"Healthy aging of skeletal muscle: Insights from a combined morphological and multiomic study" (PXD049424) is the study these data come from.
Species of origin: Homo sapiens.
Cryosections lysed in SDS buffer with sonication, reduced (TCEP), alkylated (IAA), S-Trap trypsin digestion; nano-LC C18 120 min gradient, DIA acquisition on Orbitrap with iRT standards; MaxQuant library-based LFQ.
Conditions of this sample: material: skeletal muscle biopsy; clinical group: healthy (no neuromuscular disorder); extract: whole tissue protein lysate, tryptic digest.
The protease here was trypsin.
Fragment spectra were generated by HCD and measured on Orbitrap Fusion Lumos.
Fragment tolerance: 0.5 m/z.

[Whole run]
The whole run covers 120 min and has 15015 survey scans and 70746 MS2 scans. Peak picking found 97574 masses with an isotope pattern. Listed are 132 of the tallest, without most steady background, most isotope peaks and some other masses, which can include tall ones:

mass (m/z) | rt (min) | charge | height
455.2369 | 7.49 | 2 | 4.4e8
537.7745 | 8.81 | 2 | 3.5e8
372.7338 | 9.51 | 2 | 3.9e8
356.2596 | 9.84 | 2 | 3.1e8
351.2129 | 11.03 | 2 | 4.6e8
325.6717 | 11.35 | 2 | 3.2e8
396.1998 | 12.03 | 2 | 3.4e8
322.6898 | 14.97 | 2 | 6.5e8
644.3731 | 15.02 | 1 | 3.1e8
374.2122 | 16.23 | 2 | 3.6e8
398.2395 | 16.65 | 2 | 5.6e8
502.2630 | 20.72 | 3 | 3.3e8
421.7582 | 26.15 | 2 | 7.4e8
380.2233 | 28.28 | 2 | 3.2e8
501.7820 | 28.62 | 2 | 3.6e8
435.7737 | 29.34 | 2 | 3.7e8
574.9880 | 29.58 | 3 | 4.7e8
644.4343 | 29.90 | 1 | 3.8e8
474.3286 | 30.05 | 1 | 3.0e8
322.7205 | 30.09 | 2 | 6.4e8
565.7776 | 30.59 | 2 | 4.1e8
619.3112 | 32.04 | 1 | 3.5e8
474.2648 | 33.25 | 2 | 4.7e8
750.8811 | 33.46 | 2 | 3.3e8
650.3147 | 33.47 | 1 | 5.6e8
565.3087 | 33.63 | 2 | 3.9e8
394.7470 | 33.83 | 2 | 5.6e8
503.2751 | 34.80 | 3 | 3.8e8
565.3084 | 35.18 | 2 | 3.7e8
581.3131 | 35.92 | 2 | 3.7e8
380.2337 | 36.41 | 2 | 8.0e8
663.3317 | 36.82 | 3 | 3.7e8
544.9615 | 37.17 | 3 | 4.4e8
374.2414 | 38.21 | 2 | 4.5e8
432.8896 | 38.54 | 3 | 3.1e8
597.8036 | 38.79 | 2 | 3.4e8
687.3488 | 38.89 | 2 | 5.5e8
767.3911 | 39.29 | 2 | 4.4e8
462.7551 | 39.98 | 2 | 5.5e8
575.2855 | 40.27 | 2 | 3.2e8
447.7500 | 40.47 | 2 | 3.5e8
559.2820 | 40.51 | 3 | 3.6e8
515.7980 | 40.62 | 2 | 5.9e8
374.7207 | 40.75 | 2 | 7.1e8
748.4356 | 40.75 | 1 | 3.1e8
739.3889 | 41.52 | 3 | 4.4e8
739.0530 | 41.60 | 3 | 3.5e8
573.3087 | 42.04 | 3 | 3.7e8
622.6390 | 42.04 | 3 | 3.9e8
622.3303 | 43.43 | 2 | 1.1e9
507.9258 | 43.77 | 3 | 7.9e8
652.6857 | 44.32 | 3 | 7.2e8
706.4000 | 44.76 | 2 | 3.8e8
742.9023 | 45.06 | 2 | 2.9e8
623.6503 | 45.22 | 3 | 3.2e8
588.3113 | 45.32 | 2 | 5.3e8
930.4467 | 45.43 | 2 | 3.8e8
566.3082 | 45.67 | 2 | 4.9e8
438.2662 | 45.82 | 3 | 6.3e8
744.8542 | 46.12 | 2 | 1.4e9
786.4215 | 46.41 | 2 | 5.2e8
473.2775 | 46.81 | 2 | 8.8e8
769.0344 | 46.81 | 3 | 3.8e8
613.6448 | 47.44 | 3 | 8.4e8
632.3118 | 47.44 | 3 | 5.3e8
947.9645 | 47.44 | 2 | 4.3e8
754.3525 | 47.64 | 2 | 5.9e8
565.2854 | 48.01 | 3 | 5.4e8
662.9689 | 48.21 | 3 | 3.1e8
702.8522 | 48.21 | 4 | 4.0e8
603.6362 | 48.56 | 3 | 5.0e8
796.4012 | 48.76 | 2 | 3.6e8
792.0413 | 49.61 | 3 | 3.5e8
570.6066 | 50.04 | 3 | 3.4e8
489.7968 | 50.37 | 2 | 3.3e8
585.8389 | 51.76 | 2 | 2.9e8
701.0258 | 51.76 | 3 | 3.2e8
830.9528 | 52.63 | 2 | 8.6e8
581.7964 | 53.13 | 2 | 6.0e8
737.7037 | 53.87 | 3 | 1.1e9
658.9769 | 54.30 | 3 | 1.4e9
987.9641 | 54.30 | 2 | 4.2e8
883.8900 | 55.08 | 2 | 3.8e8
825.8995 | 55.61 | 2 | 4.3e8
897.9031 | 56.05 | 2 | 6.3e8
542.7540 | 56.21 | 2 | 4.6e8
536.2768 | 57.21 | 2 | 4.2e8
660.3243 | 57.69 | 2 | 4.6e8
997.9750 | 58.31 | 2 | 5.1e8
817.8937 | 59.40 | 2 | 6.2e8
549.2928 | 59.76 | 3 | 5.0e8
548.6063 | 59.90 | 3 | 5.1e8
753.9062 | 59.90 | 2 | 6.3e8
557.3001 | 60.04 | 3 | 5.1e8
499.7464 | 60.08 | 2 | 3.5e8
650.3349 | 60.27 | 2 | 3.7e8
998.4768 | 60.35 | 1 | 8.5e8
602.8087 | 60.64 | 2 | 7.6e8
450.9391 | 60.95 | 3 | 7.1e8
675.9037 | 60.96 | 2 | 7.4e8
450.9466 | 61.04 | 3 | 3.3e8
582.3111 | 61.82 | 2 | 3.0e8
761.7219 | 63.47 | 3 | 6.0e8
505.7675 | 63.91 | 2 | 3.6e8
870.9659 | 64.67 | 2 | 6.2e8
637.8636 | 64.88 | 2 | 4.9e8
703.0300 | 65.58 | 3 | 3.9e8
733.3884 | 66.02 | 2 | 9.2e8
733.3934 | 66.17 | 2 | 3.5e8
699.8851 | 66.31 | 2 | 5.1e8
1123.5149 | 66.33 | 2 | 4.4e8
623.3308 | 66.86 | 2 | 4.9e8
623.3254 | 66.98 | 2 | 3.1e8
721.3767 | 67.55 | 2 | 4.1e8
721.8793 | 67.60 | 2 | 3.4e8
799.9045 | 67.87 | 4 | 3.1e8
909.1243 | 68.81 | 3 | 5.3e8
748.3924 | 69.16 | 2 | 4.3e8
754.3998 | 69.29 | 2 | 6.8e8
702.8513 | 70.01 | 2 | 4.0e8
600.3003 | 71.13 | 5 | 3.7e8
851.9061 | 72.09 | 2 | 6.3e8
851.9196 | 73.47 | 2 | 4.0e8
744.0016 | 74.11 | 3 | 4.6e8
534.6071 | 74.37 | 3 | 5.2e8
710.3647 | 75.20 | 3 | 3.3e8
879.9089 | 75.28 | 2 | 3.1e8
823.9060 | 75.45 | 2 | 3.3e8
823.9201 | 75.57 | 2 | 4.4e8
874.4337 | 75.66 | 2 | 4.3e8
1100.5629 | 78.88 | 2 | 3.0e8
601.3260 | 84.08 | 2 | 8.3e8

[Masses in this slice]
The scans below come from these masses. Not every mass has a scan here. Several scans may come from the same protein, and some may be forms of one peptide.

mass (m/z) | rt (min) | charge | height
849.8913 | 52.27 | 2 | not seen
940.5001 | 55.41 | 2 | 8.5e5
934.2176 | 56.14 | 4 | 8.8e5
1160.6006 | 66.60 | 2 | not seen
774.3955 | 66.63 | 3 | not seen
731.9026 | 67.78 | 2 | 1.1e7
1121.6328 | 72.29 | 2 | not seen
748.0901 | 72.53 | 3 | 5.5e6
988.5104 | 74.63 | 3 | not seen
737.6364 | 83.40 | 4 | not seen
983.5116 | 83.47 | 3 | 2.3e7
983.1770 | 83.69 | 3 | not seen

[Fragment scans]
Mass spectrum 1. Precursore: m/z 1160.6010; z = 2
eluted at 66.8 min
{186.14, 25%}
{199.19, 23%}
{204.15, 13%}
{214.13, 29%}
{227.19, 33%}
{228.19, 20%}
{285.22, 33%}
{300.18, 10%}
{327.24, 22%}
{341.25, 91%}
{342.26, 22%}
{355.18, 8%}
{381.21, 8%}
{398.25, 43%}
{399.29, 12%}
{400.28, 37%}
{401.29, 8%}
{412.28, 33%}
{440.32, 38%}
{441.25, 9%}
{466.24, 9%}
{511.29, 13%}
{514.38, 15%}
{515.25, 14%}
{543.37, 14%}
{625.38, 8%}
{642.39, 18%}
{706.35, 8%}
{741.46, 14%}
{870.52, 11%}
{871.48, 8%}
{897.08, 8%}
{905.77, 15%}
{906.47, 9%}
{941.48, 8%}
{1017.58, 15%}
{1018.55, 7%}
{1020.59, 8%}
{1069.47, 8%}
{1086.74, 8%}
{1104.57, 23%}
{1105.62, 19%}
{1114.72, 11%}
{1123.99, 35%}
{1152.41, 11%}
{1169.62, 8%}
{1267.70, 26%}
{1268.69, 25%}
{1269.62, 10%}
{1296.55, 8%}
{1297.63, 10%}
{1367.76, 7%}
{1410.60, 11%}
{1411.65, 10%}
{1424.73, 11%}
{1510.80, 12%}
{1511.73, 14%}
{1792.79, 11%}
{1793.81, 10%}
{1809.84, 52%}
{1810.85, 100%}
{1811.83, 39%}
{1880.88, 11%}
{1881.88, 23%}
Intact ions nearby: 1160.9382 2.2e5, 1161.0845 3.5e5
Annotated peaks:
y2 +GK	204.15
y4 +PV	400.28
y5 +N	514.38
y6 +Q	642.39
y7 +V	741.46
y8 +E	870.52
y9 +F	1017.58
y10 +S	1104.57
y11 +Y	1267.70
y14 +SGV	1510.80
y17 +PSD	1809.84
y17²⁺	905.77
y18 +A	1880.88
b2 +II	227.19
b3 +N	341.25
b4 +V	440.32
b5 +A	511.29
y2-H2O	186.14
y3-H2O	285.22
y17-NH3	1792.79
a2	199.19
a4	412.28
y4 13C	401.29
b4 13C	441.25
y8 13C	871.48
y9 13C	1018.55
y10 13C	1105.62
y11 13C	1268.69
y14 13C	1511.73
y17-NH3 13C	1793.81
Peptide matches: {"IINVAPSDSGVYSFEVQNPVGK": "almost certain, 99%"}
Protein: Titin (TTN, Q8WZ42)

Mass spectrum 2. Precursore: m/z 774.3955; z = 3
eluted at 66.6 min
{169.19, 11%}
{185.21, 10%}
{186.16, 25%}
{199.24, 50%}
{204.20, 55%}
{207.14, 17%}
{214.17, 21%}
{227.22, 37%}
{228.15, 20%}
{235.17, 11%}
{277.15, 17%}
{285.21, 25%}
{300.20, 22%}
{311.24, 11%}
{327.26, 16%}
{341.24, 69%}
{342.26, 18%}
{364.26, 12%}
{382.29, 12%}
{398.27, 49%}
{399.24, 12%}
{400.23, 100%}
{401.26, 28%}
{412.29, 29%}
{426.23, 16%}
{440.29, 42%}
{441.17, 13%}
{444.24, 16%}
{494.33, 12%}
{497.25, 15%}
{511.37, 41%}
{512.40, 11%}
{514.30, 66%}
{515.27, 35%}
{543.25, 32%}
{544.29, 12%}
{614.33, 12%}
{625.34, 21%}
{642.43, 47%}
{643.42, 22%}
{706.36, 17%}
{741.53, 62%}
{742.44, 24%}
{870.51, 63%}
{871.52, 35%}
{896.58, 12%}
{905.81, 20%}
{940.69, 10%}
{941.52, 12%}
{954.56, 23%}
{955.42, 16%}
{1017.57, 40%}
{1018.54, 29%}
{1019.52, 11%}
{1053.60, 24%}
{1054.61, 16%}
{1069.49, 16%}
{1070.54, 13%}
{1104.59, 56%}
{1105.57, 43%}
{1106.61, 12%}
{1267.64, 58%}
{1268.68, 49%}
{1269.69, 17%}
Annotated peaks:
y2 +GK	204.20
y4 +PV	400.23
y5 +N	514.30
y6 +Q	642.43
y7 +V	741.53
y8 +E	870.51
y9 +F	1017.57
y10 +S	1104.59
y11 +Y	1267.64
y17²⁺	905.81
b2 +II	227.22
b3 +N	341.24
b4 +V	440.29
b5 +A	511.37
b10	954.56
b11 +V	1053.60
y2-H2O	186.16
y3-H2O	285.21
y4-H2O	382.29
y17-H2O²⁺	896.58
b5-NH3	494.33
a2	199.24
a4	412.29
y6-NH3 or y11-H2O²⁺	625.34
y4 13C	401.26
b4 13C	441.17
b5 13C	512.40
y6 13C	643.42
y7 13C	742.44
y8 13C	871.52
b10 13C	955.42
y9 13C	1018.54
b11 13C	1054.61
y10 13C	1105.57
y11 13C	1268.68
Peptide matches: {"IINVAPSDSGVYSFEVQNPVGK selected as M+1": "less likely, 35%", "IINVAPSDSGVYSFEVQ(deam)NPVGK": "less likely, 15%", "IINVAPSDSGVYSFEVQN(deam)PVGK": "less likely, 15%", "other": "less likely, 35%"}
Protein: Titin (TTN, Q8WZ42), if the peptide is right

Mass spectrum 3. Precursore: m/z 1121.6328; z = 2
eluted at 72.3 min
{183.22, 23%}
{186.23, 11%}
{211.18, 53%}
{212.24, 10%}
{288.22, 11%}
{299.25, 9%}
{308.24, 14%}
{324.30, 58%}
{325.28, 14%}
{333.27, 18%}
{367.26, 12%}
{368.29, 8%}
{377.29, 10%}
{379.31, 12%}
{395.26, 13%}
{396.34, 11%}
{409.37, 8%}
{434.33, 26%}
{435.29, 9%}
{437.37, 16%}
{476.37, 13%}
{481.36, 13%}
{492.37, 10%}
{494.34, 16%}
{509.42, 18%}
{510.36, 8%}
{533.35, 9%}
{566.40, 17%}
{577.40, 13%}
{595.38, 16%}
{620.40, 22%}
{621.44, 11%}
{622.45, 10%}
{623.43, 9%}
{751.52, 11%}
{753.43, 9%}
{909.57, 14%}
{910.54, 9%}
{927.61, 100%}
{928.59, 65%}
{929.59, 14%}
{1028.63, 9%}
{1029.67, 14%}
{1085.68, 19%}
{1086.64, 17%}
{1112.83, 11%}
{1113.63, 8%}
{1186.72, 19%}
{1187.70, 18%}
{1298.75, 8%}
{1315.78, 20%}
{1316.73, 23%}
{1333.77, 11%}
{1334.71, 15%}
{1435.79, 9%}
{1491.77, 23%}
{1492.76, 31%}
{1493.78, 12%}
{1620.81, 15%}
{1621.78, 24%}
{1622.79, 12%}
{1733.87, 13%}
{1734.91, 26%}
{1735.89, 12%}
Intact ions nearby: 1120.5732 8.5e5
Annotated peaks:
y2 +WK	333.27
y3 +T	434.33
y4 +V	533.35
y5 +S	620.40
y8 +PPI	927.61
y9 +T	1028.63
y10 +G	1085.68
y11 +T	1186.72
y12 +F	1333.77
y14 +GT	1491.77
y15 +E	1620.81
y16 +L	1733.87
b2 +GK	186.23
b4 +PL	396.34
b5 +I	509.42
b6 +L	622.45
b7 +E	751.52
b9 +GT	909.57
b13	1315.78
y12-NH3	1316.73
b4-NH3	379.31
b5-NH3	492.37
b13-NH3	1298.75
a5	481.36
precursor-H2O²⁺	1112.83
y3 13C	435.29
b5 13C	510.36
y5 13C	621.44
y8 13C	928.59
y11 13C	1187.70
Peptide matches: {"GKPLILEGTFTGTPPISVTWK": "almost certain, 99%"}
Protein: Titin (TTN, Q8WZ42)

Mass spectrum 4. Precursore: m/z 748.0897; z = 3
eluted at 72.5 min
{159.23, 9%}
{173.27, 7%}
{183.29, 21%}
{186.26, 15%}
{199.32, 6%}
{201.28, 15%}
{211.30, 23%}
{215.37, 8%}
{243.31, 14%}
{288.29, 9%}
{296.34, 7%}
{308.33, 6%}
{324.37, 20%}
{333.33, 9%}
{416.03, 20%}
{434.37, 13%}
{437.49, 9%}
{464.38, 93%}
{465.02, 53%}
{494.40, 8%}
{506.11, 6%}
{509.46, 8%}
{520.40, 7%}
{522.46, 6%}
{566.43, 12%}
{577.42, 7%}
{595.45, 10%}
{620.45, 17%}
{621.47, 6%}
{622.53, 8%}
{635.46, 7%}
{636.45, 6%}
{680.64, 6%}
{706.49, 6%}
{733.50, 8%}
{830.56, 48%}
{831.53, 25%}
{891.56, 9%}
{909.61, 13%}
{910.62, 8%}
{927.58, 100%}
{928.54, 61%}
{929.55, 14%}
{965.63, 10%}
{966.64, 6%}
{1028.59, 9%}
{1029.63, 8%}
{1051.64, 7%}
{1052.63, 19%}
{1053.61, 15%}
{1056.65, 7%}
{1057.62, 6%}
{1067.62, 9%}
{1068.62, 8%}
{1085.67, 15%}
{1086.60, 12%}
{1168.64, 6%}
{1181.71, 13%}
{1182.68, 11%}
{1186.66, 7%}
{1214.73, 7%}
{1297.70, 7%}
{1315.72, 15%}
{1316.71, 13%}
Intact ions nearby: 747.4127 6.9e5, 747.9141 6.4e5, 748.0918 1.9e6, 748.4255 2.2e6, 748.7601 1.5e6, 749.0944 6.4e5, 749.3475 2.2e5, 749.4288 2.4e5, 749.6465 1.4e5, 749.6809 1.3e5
The same neutral mass as scan 3, in a different charge state and at about the same time. Recurring here: scan 3's b13, y2, y3, y5, y8, y9, y10 and y11.
Annotated peaks:
y2 +WK	333.33
y3 +T	434.37
y5 +SV	620.45
y7 +PI	830.56
y7²⁺	416.03
y8 +P	927.58
y8²⁺	464.38
y9 +T	1028.59
y10 +G	1085.67
y11 +T	1186.66
b2 +GK	186.26
b5 +PLI	509.46
b6 +L	622.53
b9 +EGT	909.61
b10 +F	1056.65
b12 +TG	1214.73
b13 +T	1315.72
y10-H2O	1067.62
y11-H2O	1168.64
b9-H2O	891.56
b13-H2O	1297.70
imm W	159.23
y5 13C	621.47
y7 13C	831.53
y8 13C	928.54
y9 13C	1029.63
y10 13C	1086.60
b13 13C	1316.71
Peptide matches: {"GKPLILEGTFTGTPPISVTWK": "almost certain, 99%"}
Protein: Titin (TTN, Q8WZ42)

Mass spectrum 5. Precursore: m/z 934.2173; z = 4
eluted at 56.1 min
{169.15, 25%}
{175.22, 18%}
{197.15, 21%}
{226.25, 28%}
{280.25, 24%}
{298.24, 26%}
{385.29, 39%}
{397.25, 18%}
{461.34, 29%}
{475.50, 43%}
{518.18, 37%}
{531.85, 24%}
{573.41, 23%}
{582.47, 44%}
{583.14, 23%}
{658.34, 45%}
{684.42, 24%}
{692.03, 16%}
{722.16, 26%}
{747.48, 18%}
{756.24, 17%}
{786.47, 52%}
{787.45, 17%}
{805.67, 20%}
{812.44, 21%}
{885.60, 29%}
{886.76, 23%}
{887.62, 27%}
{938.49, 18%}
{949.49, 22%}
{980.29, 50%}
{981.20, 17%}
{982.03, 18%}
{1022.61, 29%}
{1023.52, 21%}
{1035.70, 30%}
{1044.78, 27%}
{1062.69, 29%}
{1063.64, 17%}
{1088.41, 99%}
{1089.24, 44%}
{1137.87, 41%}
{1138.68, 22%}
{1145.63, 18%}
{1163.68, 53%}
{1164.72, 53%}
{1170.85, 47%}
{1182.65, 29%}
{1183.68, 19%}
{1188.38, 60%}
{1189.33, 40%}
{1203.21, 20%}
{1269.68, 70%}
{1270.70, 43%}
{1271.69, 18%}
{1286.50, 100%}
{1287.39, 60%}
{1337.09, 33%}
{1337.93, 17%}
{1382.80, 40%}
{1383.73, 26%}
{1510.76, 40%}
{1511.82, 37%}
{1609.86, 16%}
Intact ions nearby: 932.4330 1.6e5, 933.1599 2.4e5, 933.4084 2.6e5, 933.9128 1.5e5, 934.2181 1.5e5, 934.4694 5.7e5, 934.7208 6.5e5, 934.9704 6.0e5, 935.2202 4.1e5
Annotated peaks:
y1 +R	175.22
y3 +PI	385.29
y6 +GSE	658.34
y7 +Q	786.47
y8 +V	885.60
y9 +H	1022.61
y10 +C(cam)	1182.65
y11 +S	1269.68
y12 +L	1382.80
y12²⁺	692.03
y13 +Q	1510.76
y14 +V	1609.86
y14²⁺	805.67
y17²⁺ +GEY	980.29
y18²⁺ +E	1044.78
y19²⁺ +S	1088.41
y20²⁺ +V	1137.87
y21²⁺ +T	1188.38
y23²⁺ +PV	1286.50
y24²⁺ +T	1337.09
b2 +KP	226.25
b6	684.42
b7 +Q	812.44
b8 +H	949.49
b8²⁺	475.50
b9 +L	1062.69
b9²⁺	531.85
b10 +T	1163.68
b10²⁺	582.47
b10-H2O	1145.63
y7 13C	787.45
y9 13C	1023.52
b9 13C	1063.64
y10 13C	1183.68
y11 13C	1270.70
y12 13C	1383.73
y13 13C	1511.82
Peptide matches: {"KPPVFDQHLTPVTVSEGEYVQLSC(cam)HVQGSEPIR": "highly likely, 90%"}
Protein: Titin (TTN, Q8WZ42)

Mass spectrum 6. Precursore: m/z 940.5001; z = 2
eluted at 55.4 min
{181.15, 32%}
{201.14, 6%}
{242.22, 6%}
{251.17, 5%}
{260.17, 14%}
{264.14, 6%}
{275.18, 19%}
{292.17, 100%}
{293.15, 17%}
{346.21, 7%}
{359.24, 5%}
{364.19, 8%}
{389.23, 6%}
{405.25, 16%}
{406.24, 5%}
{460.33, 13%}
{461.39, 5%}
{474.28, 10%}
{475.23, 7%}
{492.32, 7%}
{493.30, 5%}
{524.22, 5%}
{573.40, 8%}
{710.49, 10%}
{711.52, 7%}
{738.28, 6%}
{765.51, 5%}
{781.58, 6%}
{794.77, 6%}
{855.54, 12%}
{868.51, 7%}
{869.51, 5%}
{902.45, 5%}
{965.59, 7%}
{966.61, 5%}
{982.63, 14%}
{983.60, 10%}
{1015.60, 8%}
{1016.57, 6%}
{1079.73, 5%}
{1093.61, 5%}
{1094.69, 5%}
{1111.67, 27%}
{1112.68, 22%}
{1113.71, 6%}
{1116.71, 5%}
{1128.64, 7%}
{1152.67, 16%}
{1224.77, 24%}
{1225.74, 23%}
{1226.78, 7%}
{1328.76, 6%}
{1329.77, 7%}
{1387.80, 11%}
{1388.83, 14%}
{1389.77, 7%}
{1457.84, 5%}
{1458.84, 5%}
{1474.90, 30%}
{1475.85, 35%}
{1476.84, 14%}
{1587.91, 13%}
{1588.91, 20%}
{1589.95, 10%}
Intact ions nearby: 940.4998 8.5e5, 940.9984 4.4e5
Annotated peaks:
y2 +LK	260.17
y3 +V	359.24
y4 +T	460.33
y5 +L	573.40
y6 +H	710.49
y7 +A	781.58
y8 +S	868.51
y9 +N	982.63
y10 +E	1111.67
y11 +L	1224.77
y12 +Y	1387.80
y13 +S	1474.90
y14 +I	1587.91
b2 +YQ	292.17
b3 +I	405.25
b4 +S	492.32
y2-H2O	242.22
y9-NH3	965.59
y10-H2O	1093.61
y13-NH3	1457.84
b2-NH3	275.18
b4-H2O	474.28
b10-NH3	1152.67
a2	264.14
b3 13C	406.24
y4 13C	461.39
y9-NH3 13C	966.61
y9 13C	983.60
y10 13C	1112.68
y13-NH3 13C	1458.84
Peptide matches: {"YQISYLENSAHLTVLK selected as M+1": "more likely than not, 75%", "YQISYLEN(deam)SAHLTVLK": "less likely, 10%", "other": "less likely, 15%"}
Protein: Titin (TTN, Q8WZ42)

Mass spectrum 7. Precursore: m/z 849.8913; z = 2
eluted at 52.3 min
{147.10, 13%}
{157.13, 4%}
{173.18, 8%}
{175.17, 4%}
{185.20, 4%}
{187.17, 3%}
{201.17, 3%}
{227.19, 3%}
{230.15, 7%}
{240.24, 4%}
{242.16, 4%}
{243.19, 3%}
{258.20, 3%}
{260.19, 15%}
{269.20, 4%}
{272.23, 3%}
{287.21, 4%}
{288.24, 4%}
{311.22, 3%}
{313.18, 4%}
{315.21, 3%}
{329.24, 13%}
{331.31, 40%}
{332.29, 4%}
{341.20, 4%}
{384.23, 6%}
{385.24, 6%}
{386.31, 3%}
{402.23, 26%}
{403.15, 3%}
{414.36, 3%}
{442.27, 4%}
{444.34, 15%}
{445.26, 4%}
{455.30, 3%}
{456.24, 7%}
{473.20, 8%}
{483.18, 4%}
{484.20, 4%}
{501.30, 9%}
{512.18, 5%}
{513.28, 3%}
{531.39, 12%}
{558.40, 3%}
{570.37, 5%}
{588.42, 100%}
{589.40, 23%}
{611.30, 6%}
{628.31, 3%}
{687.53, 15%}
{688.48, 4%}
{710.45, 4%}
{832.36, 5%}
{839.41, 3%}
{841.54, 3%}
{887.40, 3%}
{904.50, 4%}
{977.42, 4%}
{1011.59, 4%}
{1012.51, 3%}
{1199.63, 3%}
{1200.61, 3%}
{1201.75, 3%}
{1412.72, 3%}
Annotated peaks:
y1 +K	147.10
y2 +L	260.19
y3 +A	331.31
y4 +I	444.34
y5 +S	531.39
y6 +G	588.42
y7 +V	687.53
y14	1412.72
b2 +AT	173.18
b3 +N	287.21
b4 +D	402.23
b5 +V	501.30
b6 +G	558.40
y2-H2O	242.16
y6-H2O	570.37
b3-H2O	269.20
b4-H2O	384.23
b4-NH3	385.24
b5-H2O	483.18
b7-NH3	628.31
a5	473.20
b4 13C	403.15
y4 13C	445.26
y6 13C	589.40
y7 13C	688.48
Peptide matches: {"ATNDVGSDTC(triox)VGSIALK": "more likely than not, 80%", "other": "less likely, 20%"}
Protein: Titin (TTN, Q8WZ42), if the peptide is right

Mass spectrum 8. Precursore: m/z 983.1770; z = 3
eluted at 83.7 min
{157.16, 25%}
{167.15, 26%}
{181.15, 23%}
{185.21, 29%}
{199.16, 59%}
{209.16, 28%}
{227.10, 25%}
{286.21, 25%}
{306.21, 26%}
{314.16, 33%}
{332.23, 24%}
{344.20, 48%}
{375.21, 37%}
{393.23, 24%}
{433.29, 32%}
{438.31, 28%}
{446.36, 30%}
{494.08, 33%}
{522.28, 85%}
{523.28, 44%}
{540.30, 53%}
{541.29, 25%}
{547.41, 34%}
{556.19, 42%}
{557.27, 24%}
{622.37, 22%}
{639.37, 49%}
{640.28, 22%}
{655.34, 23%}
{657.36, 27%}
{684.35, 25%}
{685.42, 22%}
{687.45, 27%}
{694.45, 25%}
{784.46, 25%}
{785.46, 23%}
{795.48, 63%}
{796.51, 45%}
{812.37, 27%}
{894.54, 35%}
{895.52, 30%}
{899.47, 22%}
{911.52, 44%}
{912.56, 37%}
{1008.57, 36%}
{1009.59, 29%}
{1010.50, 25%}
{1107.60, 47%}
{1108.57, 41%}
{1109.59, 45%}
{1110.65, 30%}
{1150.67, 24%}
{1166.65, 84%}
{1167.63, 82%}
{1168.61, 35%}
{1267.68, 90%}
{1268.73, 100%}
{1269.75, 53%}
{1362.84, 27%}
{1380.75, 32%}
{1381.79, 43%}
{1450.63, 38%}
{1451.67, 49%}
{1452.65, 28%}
Annotated peaks:
y4	446.36
y5 +T	547.41
y6 +F	694.45
y7 +T	795.48
y8 +V	894.54
y9 +N	1008.57
y10 +T	1109.59
y11 +G	1166.65
y12 +T	1267.68
y13 +L	1380.75
b2 +EP	227.10
b6	657.36
b14²⁺	784.46
b2-H2O	209.16
b3-H2O	306.21
a2	199.16
b4-H2O or b7²⁺	393.23
y9 13C	1009.59
y10 13C	1110.65
Peptide matches: {"EPPSFVQKPDPMDVLTGTNVTFTSIVK": "almost certain, 99%"}
Protein: Titin (TTN, Q8WZ42)

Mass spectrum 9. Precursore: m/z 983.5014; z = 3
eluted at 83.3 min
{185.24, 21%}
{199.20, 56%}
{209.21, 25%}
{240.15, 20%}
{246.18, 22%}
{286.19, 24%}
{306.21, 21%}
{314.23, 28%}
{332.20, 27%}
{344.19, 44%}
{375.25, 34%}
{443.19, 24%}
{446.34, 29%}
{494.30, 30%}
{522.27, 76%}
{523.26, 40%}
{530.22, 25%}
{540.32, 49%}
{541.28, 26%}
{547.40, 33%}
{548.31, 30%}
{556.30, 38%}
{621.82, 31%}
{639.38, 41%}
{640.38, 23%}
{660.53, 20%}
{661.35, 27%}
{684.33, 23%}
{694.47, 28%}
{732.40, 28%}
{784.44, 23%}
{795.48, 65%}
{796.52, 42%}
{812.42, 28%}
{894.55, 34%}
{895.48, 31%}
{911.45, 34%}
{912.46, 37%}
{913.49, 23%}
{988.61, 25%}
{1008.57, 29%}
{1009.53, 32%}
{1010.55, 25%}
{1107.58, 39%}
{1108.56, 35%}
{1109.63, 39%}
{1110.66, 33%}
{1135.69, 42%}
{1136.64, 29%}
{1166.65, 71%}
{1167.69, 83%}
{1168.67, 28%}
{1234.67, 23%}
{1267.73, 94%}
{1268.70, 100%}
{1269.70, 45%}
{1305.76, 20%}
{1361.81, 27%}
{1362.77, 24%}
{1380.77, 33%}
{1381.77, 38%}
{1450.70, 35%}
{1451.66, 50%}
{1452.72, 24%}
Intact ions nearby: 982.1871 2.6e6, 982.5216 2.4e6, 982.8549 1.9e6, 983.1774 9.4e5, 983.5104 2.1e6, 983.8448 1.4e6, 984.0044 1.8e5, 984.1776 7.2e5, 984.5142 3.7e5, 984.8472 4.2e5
Relative to scan 8, the neutral mass is about 0.97 Da heavier. Recurring here: scan 8's b14²⁺, y4, y5, y6, y7 and y8.
Annotated peaks:
y2 +VK	246.18
y4 +SI	446.34
y5 +T	547.40
y6 +F	694.47
y7 +T	795.48
y8 +V	894.55
y9 +N(deam)	1009.53
y10 +T	1110.66
y11 +G	1167.69
y12 +T	1268.70
y13 +L	1381.77
y17²⁺	912.46
y25²⁺	1361.81
b14²⁺	784.44
b3-H2O	306.21
b10-H2O	1107.58
a2	199.20
y14-NH3²⁺ or y14-H2O²⁺	732.40
y7 13C	796.52
y11 13C	1168.67
Peptide matches: {"EPPSFVQKPDPMDVLTGTN(deam)VTFTSIVK": "highly likely, 85%", "other": "less likely, 15%"}
Protein: Titin (TTN, Q8WZ42)

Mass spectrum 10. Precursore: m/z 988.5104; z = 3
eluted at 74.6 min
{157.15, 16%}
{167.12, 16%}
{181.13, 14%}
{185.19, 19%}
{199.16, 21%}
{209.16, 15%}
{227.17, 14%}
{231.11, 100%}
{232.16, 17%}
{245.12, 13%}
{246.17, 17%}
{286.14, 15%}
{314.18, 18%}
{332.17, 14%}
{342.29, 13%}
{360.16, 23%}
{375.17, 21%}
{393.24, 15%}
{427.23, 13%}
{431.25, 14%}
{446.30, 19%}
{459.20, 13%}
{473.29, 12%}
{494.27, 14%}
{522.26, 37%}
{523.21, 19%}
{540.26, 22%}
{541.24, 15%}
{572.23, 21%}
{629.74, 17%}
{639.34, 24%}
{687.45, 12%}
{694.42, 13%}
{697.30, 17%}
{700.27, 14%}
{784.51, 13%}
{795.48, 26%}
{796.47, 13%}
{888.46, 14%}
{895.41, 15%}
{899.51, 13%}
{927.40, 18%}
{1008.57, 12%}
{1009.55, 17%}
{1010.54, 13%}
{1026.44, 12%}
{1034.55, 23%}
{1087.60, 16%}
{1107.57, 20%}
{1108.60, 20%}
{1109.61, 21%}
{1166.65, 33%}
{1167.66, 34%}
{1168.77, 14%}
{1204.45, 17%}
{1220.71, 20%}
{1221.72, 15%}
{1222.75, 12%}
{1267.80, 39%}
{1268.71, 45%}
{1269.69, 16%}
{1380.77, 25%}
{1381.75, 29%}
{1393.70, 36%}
Relative to scan 8, this peptide measures about 16.00 Da heavier. The peaks in common include that scan's y4, y6, y7, y9, y10, y11, y12 and y13.
Annotated peaks:
y2 +VK	246.17
y4 +SI	446.30
y6 +FT	694.42
y7 +T	795.48
y9 +NV	1008.57
y10 +T	1109.61
y11 +G	1166.65
y12 +T	1267.80
y13 +L	1380.77
b2 +EP	227.17
b16²⁺	899.51
y3-NH3	342.29
b2-H2O	209.16
b5-H2O	540.26
b6-H2O	639.34
b8-H2O	895.41
b10-H2O	1107.57
a2	199.16
b4-H2O or b7²⁺	393.24
y19²⁺ or b19-H2O²⁺	1026.44
y7 13C	796.47
Peptide matches: {"EPPSFVQKPDPM(ox)DVLTGTNVTFTSIVK": "almost certain, 99%"}
Protein: Titin (TTN, Q8WZ42)

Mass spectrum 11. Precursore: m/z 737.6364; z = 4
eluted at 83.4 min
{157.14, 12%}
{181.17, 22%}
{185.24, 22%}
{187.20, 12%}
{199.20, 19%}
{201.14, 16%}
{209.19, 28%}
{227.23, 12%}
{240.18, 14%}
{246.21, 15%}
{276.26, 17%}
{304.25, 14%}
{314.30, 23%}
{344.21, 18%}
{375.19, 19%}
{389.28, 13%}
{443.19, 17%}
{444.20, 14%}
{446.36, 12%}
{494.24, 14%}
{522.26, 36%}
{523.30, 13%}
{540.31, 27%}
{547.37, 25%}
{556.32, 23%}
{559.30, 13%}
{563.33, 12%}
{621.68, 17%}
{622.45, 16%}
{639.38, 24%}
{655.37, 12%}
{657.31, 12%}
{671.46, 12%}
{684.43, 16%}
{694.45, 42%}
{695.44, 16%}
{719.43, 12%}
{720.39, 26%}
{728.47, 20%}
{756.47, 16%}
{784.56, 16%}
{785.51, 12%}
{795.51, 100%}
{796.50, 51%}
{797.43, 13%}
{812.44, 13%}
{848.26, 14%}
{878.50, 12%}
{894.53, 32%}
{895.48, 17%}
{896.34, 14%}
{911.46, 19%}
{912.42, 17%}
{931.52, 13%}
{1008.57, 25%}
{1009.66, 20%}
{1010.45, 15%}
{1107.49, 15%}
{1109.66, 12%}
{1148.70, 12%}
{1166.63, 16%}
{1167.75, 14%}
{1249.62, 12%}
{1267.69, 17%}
The same neutral mass as scan 8, at another charge and at about the same time. Recurring here: scan 8's y5, y6, y7, y8, y9, y10, y11 and y12.
Annotated peaks:
y2 +VK	246.21
y4 +SI	446.36
y5 +T	547.37
y6 +F	694.45
y7 +T	795.51
y8 +V	894.53
y9 +N	1008.57
y10 +T	1109.66
y11 +G	1166.63
y12 +T	1267.69
b2 +EP	227.23
b6	657.31
b10²⁺	563.33
b14²⁺	784.56
b2-H2O	209.19
b5-H2O	540.31
b6-H2O	639.38
a2	199.20
y6 13C	695.44
y7 13C	796.50
y9 13C	1009.66
y11 13C	1167.75
Peptide matches: {"EPPSFVQKPDPMDVLTGTNVTFTSIVK": "almost certain, 99%"}
Protein: Titin (TTN, Q8WZ42)

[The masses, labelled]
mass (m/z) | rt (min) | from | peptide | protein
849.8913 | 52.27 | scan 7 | ATNDVGSDTC(triox)VGSIALK (uncertain) | TTN, if the peptide is right
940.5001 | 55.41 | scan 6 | YQISYLENSAHLTVLK selected as M+1 (uncertain) | TTN
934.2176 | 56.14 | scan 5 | KPPVFDQHLTPVTVSEGEYVQLSC(cam)HVQGSEPIR | TTN
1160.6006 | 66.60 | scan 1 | IINVAPSDSGVYSFEVQNPVGK | TTN
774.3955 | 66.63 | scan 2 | IINVAPSDSGVYSFEVQNPVGK selected as M+1 (only a guess) | TTN, if the peptide is right
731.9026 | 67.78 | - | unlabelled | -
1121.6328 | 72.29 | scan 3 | GKPLILEGTFTGTPPISVTWK | TTN
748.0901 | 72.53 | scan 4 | GKPLILEGTFTGTPPISVTWK | TTN
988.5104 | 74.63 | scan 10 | EPPSFVQKPDPM(ox)DVLTGTNVTFTSIVK | TTN
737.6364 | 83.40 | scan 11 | EPPSFVQKPDPMDVLTGTNVTFTSIVK | TTN
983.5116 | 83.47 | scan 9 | EPPSFVQKPDPMDVLTGTN(deam)VTFTSIVK | TTN
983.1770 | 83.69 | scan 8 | EPPSFVQKPDPMDVLTGTNVTFTSIVK | TTN

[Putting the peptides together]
- Scans 1, 3, 4, 5, 6, 8, 9, 10 and 11: 5 peptides of Titin (TTN, Q8WZ42). These scans cover residues 8572-8593, 8700-8726, 8809-8829, 9126-9141 and 9271-9303 of its 34350 residues. Scans 2 and 7 may belong here too.